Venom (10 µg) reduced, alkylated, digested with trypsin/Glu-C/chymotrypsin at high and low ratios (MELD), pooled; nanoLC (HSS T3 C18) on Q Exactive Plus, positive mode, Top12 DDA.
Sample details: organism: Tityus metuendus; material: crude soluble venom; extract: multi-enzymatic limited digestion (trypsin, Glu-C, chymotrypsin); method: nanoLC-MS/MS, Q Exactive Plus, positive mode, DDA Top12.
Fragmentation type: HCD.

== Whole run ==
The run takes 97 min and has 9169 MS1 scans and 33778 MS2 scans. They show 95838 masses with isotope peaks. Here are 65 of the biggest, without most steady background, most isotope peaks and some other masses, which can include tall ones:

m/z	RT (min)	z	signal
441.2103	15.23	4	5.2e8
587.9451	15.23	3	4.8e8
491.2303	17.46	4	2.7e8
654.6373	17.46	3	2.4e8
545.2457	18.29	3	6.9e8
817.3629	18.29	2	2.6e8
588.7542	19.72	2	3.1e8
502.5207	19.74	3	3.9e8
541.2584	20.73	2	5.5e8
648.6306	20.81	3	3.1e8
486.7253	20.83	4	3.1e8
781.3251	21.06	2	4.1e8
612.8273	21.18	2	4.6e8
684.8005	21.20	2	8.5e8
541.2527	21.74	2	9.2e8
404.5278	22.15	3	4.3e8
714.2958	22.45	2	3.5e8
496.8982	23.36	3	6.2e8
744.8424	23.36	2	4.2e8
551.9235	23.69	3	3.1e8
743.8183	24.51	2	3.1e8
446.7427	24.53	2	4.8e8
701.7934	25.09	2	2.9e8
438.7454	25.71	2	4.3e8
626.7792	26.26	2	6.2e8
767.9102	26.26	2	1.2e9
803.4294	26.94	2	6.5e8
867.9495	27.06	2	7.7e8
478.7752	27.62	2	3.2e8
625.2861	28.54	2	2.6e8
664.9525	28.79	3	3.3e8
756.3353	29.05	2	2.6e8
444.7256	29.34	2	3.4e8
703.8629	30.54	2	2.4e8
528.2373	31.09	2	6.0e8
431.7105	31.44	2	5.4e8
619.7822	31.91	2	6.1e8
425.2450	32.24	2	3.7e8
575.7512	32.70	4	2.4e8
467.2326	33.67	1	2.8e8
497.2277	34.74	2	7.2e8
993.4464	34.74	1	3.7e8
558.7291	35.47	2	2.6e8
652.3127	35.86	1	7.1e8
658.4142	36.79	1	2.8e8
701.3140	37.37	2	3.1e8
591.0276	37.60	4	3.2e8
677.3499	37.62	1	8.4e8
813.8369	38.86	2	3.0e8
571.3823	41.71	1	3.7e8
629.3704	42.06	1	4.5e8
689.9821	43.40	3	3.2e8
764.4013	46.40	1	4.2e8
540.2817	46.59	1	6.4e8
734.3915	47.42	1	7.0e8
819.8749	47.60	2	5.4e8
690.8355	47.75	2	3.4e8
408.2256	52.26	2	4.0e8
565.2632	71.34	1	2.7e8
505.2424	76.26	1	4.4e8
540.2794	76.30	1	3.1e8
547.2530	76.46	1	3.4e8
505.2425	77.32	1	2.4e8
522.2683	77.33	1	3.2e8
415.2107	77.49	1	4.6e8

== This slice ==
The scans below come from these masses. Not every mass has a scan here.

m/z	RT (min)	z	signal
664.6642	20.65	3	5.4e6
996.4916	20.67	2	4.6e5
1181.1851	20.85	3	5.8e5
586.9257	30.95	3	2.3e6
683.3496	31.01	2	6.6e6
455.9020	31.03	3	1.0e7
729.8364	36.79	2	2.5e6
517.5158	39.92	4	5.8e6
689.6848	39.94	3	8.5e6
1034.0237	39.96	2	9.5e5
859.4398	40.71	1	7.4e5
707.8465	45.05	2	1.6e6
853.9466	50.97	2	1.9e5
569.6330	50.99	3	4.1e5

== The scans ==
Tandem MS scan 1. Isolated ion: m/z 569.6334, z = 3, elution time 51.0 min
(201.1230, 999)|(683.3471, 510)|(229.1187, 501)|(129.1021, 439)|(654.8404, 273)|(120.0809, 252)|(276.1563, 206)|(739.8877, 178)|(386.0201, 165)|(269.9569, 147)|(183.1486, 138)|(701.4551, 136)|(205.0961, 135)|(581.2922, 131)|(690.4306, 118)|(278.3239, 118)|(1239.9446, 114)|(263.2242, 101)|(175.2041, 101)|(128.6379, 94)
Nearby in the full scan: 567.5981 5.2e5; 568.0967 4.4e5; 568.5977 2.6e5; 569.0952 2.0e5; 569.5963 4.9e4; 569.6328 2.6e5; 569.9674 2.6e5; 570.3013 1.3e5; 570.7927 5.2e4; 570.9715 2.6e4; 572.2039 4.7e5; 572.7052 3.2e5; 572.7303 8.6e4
Fragment ions:
201.1230	a2+
683.3471	y12++
229.1187	b2+
654.8404	y11++
120.0809	immonium F
276.1563	y2+
739.8877	y13++
701.4551	y6+
205.0961	int GF
581.2922	y10++
Hits:
#1 DLLGFSEEDLKAIKE [0.90]

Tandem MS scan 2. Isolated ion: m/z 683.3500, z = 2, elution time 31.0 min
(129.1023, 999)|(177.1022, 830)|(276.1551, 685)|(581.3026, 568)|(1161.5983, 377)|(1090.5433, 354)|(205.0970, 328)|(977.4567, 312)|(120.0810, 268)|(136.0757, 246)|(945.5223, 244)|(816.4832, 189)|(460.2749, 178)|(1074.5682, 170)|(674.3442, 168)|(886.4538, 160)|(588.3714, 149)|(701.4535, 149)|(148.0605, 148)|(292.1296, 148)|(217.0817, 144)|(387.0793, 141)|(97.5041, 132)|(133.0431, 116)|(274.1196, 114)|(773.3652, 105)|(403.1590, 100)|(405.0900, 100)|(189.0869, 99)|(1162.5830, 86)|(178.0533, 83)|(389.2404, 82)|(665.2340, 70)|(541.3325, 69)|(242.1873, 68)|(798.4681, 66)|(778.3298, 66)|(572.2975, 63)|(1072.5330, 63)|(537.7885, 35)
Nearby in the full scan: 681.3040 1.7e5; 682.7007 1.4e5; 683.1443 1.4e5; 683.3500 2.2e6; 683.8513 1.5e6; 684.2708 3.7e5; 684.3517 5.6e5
Compared with scan 1, the neutral mass is about 341.19 Da lighter. The peaks in common include scan 1's y2+, y6+ and y10++.
Fragment ions:
177.1022	a2+
276.1551	y2+
581.3026	y10++
1161.5983	y10+
1090.5433	b10+
205.0970	b2+
977.4567	b9+
120.0810	immonium F
945.5223	y8+
816.4832	y7+
460.2749	y4+
1074.5682	y9+
674.3442	prec-H2O++
588.3714	y5+
701.4535	y6+
148.0605	y1+
292.1296	b3+
217.0817	int SE
274.1196	b3-H2O+
403.1590	b4-H2O+
189.0869	int SE-CO
389.2404	y3+
665.2340	b6+
242.1873	int LK
798.4681	y7-H2O+
778.3298	b7+
572.2975	y10-H2O++
1072.5330	b10-H2O+
537.7885	y9++
Hits:
#1 GFSEEDLKAIKE [0.99]

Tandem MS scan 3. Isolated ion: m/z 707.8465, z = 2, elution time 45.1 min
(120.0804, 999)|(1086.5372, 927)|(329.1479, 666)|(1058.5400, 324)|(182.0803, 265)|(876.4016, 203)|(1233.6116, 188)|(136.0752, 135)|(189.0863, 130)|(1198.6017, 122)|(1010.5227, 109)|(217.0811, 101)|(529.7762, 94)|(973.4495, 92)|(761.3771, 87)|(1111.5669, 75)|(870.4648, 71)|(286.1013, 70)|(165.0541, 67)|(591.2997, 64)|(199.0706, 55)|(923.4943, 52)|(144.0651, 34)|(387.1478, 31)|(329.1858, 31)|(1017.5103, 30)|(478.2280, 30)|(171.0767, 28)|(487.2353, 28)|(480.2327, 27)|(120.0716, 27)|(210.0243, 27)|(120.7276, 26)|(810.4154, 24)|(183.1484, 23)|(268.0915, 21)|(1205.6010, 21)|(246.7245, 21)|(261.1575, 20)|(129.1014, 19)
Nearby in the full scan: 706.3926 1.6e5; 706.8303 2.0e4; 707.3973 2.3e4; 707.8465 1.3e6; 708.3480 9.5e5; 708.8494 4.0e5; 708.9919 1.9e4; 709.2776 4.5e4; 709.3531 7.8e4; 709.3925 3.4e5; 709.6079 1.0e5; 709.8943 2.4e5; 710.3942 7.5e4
Fragment ions:
120.0804	immonium F
1086.5372	b10+
329.1479	y2+
1058.5400	a10+
182.0803	y1+
876.4016	b8+
1233.6116	b11+
136.0752	immonium Y
189.0863	a2+
1198.6017	y10+
1010.5227	y8+
217.0811	b2+
973.4495	b9+
761.3771	b7+
1111.5669	y9+
286.1013	b3-H2O+
591.2997	y10-NH3++
199.0706	b2-H2O+
923.4943	y7+
387.1478	b4-H2O+
478.2280	b9-H2O++
487.2353	b9++
810.4154	y6+
261.1575	int IF
Hits:
#1 DTSTSLRDPIFY [0.99]

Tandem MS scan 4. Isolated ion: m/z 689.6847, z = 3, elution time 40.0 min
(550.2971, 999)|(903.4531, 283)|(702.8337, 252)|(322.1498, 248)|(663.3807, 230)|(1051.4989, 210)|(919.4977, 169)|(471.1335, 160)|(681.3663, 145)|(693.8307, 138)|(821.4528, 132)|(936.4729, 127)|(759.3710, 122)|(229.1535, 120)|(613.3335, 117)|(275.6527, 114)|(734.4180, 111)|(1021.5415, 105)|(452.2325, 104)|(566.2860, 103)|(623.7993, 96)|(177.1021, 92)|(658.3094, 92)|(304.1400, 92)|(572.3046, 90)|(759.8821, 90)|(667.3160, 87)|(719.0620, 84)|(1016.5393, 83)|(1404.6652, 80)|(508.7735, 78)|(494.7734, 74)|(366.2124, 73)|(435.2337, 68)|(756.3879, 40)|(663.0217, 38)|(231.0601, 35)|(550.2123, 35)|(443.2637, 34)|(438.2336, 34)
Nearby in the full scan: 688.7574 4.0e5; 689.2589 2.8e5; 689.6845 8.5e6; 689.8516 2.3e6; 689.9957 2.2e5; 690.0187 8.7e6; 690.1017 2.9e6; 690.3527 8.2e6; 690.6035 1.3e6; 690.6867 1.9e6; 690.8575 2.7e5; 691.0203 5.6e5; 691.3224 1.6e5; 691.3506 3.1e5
Fragment ions:
550.2971	y5+
903.4531	b8+
702.8337	b13++
322.1498	int PSH
663.3807	y6+
1051.4989	y10+
693.8307	b13-H2O++
821.4528	y8+
936.4729	y9+
759.3710	b14++
229.1535	y2+
275.6527	y5++
734.4180	y7+
452.2325	b8++
566.2860	b10++
623.7993	b11++
658.3094	b12-H2O++
304.1400	int PSH-H2O
572.3046	b5+
667.3160	b12++
1016.5393	b9+
1404.6652	b13+
508.7735	b9++
366.2124	y3+
435.2337	y4-H2O+
756.3879	b7+
231.0601	int DD
443.2637	b4+
Hits:
#1 KKADEPSFIDDSAIPSHPL [0.99]

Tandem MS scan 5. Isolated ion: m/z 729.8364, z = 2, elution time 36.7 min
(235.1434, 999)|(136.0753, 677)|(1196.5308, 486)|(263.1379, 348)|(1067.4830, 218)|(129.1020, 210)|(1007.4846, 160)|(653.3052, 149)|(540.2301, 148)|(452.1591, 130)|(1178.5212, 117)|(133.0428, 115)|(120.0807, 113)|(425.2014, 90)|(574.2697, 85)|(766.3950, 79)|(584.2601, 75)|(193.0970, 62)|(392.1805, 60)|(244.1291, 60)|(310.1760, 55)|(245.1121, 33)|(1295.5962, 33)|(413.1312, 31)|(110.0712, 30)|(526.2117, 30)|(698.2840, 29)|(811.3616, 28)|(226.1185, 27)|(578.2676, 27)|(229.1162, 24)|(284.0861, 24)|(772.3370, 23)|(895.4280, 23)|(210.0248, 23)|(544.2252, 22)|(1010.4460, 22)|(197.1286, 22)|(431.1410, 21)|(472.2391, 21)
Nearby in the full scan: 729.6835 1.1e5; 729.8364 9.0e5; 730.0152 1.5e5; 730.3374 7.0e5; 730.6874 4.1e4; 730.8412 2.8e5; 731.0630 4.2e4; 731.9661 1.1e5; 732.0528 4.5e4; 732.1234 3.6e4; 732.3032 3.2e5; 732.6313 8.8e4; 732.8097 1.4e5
Fragment ions:
235.1434	a2+
136.0753	immonium Y
1196.5308	y10+
263.1379	b2+
1067.4830	y9+
653.3052	y5+
540.2301	y4+
1178.5212	y10-H2O+
425.2014	y3+
766.3950	y6+
392.1805	b3+
244.1291	int DK
310.1760	y2+
1295.5962	y11+
229.1162	int VE
895.4280	y7+
431.1410	int EGDE
472.2391	int LDDK
Hits:
#1 YVEGDEILDDKY [0.99]

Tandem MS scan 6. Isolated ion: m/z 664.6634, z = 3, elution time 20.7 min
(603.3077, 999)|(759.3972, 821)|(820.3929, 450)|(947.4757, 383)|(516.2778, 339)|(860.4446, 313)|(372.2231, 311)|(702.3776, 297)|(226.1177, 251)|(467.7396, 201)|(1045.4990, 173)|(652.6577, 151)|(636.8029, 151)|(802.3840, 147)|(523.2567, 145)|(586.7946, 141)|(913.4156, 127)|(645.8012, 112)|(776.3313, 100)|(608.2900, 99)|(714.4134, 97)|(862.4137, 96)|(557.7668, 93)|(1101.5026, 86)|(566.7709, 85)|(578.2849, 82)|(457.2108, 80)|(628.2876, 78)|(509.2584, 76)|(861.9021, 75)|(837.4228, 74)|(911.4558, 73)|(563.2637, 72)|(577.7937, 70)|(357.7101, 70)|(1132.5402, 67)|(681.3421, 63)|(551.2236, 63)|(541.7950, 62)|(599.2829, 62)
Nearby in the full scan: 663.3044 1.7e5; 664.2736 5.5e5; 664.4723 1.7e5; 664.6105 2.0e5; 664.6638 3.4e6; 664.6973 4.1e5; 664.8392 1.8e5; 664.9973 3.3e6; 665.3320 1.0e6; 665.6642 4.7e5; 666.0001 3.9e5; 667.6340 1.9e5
Fragment ions:
603.3077	y7+
759.3972	y9+
820.3929	b9+
947.4757	y11+
516.2778	y6+
860.4446	y10+
372.2231	y4+
702.3776	y8+
226.1177	int PQ
1045.4990	b11+
636.8029	b14-H2O++
802.3840	b9-H2O+
523.2567	b11++
586.7946	y13++
645.8012	b14++
608.2900	b13-H2O++
557.7668	b12-H2O++
566.7709	b12++
578.2849	y13-NH3++
861.9021	y19++
577.7937	y13-H2O++
1132.5402	b12+
Hits:
#1 LGVPHDGGSPQSTGVSGSPGAK [0.90]

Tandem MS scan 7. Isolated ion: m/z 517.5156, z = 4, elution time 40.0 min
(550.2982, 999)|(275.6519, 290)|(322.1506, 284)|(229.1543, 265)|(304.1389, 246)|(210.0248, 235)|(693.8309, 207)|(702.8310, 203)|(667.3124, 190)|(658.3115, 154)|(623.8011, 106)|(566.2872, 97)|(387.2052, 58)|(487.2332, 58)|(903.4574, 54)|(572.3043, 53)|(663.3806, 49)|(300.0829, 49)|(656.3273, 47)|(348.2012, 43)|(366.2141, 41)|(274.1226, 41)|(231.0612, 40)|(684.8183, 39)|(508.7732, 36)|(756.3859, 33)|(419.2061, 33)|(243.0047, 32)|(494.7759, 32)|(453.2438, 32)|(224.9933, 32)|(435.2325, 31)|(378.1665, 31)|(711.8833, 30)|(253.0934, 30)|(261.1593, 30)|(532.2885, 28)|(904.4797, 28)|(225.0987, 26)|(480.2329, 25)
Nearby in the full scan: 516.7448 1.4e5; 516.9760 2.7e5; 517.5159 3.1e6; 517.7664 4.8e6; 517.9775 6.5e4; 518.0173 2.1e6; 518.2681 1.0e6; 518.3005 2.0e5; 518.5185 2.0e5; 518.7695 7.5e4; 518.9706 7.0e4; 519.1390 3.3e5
The same neutral mass as scan 4, at another charge and at about the same time. Recurring here: that scan's b11++, b12++, b13++, y2+, y3+, y5+, y5++ and y6+.
Fragment ions:
550.2982	y5+
275.6519	y5++
322.1506	int PSH
229.1543	y2+
304.1389	int PSH-H2O
693.8309	b13-H2O++
702.8310	b13++
667.3124	b12++
658.3115	b12-H2O++
623.8011	b11++
566.2872	b10++
903.4574	b8+
572.3043	b5+
663.3806	y6+
656.3273	y12++
348.2012	y3-H2O+
366.2141	y3+
231.0612	int DD
508.7732	b9++
756.3859	b7+
419.2061	int PSHP
453.2438	y4+
435.2325	y4-H2O+
261.1593	int FI
532.2885	y5-H2O+
225.0987	int SH
Hits:
#1 KKADEPSFIDDSAIPSHPL [0.99]

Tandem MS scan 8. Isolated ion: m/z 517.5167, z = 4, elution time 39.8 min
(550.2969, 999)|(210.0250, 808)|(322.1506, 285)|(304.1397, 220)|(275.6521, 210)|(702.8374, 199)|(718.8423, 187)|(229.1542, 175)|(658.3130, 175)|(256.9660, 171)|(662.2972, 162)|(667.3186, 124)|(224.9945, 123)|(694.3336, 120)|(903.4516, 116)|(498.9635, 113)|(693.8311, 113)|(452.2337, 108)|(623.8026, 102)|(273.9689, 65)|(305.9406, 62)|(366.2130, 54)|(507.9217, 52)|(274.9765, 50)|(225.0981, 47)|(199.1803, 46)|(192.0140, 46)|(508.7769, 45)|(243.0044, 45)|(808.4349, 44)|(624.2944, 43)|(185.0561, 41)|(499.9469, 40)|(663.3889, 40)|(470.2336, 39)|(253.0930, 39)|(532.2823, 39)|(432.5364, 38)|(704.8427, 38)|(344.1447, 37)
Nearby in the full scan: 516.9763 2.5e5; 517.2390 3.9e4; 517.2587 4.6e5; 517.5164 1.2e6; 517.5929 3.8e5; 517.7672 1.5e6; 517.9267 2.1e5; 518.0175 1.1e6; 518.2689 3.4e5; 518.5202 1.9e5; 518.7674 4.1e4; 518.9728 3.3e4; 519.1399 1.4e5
The same precursor as scan 7 and at about the same time. Shared peaks include that scan's b11++, b12++, b13++, y2+, y3+, y5+, y5++ and y6+.
Fragment ions:
550.2969	y5+
322.1506	int PSH
304.1397	int PSH-H2O
275.6521	y5++
702.8374	b13++
229.1542	y2+
658.3130	b12-H2O++
667.3186	b12++
694.3336	b13-NH3++
903.4516	b8+
693.8311	b13-H2O++
452.2337	b8++
623.8026	b11++
366.2130	y3+
225.0981	int SH
508.7769	b9++
663.3889	y6+
532.2823	y5-H2O+
344.1447	int IDD
Hits:
#1 KKADEPSFIDDSAIPSHPL [0.90]

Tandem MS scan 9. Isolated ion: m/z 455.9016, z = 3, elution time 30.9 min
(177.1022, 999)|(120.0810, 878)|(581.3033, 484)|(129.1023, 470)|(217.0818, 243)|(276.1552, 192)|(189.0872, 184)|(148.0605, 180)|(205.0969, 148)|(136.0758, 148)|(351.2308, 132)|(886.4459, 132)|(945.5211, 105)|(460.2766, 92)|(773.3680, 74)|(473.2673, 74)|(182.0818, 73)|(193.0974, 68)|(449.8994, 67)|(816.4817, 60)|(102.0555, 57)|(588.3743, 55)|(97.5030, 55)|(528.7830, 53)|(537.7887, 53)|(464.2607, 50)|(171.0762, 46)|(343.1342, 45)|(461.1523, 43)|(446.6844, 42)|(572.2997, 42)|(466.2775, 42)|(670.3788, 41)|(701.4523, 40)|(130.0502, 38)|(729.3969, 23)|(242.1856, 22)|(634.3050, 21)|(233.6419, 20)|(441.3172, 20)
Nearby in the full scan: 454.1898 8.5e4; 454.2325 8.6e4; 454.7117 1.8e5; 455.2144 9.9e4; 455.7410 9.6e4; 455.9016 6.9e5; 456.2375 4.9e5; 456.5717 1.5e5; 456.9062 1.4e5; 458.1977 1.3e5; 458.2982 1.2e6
Same neutral mass as scan 2, in a different charge state and at about the same time. Shared peaks include scan 2's y2+, y4+, y5+, y6+, y7+, y8+, y9++ and y10++.
Fragment ions:
177.1022	a2+
120.0810	immonium F
581.3033	y10++
217.0818	int SE
276.1552	y2+
189.0872	int SE-CO
148.0605	y1+
205.0969	b2+
351.2308	y6++
945.5211	y8+
460.2766	y4+
473.2673	y8++
449.8994	prec-H2O+++
816.4817	y7+
102.0555	immonium E
588.3743	y5+
528.7830	y9-H2O++
537.7887	y9++
464.2607	y8-H2O++
461.1523	int SEED
572.2997	y10-H2O++
701.4523	y6+
130.0502	y1-H2O+
242.1856	int LK
441.3172	int KAIK
Hits:
#1 GFSEEDLKAIKE [0.99]

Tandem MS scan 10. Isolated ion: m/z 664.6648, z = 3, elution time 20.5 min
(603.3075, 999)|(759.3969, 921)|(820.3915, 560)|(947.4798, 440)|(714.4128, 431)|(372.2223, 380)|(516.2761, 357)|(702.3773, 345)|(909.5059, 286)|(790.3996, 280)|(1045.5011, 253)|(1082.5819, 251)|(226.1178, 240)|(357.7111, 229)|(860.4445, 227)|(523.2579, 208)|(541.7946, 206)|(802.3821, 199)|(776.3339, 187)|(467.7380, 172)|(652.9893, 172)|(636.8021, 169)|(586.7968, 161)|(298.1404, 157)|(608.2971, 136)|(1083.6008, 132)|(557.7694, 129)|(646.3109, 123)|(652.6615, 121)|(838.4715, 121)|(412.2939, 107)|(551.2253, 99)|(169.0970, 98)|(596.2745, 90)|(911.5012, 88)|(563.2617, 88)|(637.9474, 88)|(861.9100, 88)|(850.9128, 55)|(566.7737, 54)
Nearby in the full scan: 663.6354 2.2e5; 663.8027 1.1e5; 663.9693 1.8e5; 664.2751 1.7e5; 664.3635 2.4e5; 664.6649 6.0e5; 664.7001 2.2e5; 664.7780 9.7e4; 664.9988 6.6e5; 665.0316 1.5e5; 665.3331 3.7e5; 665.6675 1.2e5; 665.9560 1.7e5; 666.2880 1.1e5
Same precursor as scan 6 and at about the same time. Shared peaks include that scan's y6+, y7+, y8+, y9+, y10+, y11+, y13++ and y19++.
Fragment ions:
603.3075	y7+
759.3969	y9+
820.3915	b9+
947.4798	y11+
372.2223	y4+
516.2761	y6+
702.3773	y8+
1045.5011	b11+
226.1178	int PQ
860.4445	y10+
523.2579	b11++
802.3821	b9-H2O+
636.8021	b14-H2O++
586.7968	y13++
557.7694	b12-H2O++
861.9100	y19++
566.7737	b12++
Hits:
#1 LGVPHDGGSPQSTGVSGSPGAK [0.90]

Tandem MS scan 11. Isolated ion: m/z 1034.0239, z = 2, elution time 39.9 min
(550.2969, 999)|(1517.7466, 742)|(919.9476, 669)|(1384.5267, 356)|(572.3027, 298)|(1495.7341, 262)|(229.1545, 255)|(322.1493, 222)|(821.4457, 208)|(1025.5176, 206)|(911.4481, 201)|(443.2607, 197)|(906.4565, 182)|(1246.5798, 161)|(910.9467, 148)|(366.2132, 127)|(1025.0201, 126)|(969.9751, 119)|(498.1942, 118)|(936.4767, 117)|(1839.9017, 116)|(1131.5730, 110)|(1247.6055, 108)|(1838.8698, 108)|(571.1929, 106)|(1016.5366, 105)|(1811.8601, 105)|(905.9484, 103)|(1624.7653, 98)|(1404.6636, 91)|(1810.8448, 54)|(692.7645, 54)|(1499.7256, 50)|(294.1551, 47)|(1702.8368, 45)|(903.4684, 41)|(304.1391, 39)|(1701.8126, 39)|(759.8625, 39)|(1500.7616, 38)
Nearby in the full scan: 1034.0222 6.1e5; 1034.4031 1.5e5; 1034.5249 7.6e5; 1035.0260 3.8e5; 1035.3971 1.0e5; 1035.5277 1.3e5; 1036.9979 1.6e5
Same neutral mass as scan 7, in a different charge state and at about the same time. The peaks in common include that scan's b5+, y2+, y3+ and y5+.
Fragment ions:
550.2969	y5+
1517.7466	b14+
919.9476	b17++
572.3027	b5+
1495.7341	y14+
229.1545	y2+
322.1493	int PSH
821.4457	y8+
1025.5176	prec-NH3++
911.4481	b17-H2O++ isotope
443.2607	b4+
1246.5798	b11+
910.9467	b17-H2O++
366.2132	y3+
1025.0201	prec-H2O++
969.9751	y18++
936.4767	y9+
1131.5730	b10+
1838.8698	b17+
1016.5366	b9+
1811.8601	y17+ isotope
1404.6636	b13+
1810.8448	y17+
1499.7256	b14-H2O+
304.1391	int PSH-H2O
1701.8126	b16+
Hits:
#1 KKADEPSFIDDSAIPSHPL [0.99]

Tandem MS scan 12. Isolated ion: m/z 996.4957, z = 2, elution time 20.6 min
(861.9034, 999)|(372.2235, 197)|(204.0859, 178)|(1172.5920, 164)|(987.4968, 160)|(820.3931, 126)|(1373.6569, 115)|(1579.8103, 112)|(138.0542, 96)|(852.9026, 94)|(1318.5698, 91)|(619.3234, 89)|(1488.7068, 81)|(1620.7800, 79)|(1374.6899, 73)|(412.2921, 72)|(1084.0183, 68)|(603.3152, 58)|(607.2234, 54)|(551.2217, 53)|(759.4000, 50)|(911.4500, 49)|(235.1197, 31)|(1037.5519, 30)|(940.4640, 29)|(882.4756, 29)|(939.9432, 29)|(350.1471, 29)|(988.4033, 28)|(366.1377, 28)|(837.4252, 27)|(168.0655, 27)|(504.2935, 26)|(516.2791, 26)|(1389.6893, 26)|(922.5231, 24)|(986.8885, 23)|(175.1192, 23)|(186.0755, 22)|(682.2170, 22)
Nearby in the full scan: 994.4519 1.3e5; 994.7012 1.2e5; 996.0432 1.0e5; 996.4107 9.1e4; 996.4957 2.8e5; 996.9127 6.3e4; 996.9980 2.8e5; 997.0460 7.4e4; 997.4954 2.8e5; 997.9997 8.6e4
Same neutral mass as scan 10, at another charge and at about the same time. The peaks in common include that scan's b9+, y4+, y6+, y7+, y9+ and y19++.
Fragment ions:
861.9034	y19++
372.2235	y4+
1172.5920	y13+
987.4968	prec-H2O++
820.3931	b9+
1373.6569	y16+
852.9026	y19-H2O++
619.3234	b6+
1488.7068	y17+
1620.7800	b18+
603.3152	y7+
551.2217	int PHDGGS
759.4000	y9+
911.4500	y20++
235.1197	int PH
939.9432	y21++
350.1471	int PHD
504.2935	b5+
516.2791	y6+
1389.6893	b15+
Hits:
#1 LGVPHDGGSPQSTGVSGSPGAK [0.90]

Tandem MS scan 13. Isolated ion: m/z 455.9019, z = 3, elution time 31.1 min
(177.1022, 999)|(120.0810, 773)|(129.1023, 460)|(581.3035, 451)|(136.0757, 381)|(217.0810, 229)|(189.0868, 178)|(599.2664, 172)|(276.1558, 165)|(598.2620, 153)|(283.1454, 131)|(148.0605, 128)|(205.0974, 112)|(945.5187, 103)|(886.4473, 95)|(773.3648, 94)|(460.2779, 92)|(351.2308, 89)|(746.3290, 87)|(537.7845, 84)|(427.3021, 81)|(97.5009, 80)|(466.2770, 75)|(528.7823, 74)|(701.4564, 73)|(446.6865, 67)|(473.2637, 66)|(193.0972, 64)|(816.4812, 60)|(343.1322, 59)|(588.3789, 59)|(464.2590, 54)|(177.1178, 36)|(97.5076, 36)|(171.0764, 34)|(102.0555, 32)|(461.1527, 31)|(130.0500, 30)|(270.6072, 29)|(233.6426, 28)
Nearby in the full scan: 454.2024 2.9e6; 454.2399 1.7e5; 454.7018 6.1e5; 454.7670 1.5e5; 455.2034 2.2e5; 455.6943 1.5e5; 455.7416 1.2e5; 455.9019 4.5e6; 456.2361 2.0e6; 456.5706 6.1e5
The same precursor as scan 9 and at about the same time. Recurring here: scan 9's y5+, y6+, y6++, y7+, y8+, y8++, y9++ and y10++.
Fragment ions:
177.1022	a2+
120.0810	immonium F
581.3035	y10++
217.0810	int SE
189.0868	int SE-CO
276.1558	y2+
148.0605	y1+
205.0974	b2+
945.5187	y8+
460.2779	y4+
351.2308	y6++
537.7845	y9++
528.7823	y9-H2O++
701.4564	y6+
473.2637	y8++
816.4812	y7+
588.3789	y5+
464.2590	y8-H2O++
102.0555	immonium E
461.1527	int SEED
130.0500	y1-H2O+
Hits:
#1 GFSEEDLKAIKE [0.99]

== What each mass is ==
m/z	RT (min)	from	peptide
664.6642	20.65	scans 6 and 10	LGVPHDGGSPQSTGVSGSPGAK
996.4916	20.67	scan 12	LGVPHDGGSPQSTGVSGSPGAK
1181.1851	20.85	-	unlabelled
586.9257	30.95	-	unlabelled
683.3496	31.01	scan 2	GFSEEDLKAIKE
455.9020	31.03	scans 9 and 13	GFSEEDLKAIKE
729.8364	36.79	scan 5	YVEGDEILDDKY
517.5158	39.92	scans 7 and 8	KKADEPSFIDDSAIPSHPL
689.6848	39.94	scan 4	KKADEPSFIDDSAIPSHPL
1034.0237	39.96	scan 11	KKADEPSFIDDSAIPSHPL
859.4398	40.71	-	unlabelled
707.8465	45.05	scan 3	DTSTSLRDPIFY
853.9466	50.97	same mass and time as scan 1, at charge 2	DLLGFSEEDLKAIKE
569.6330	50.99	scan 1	DLLGFSEEDLKAIKE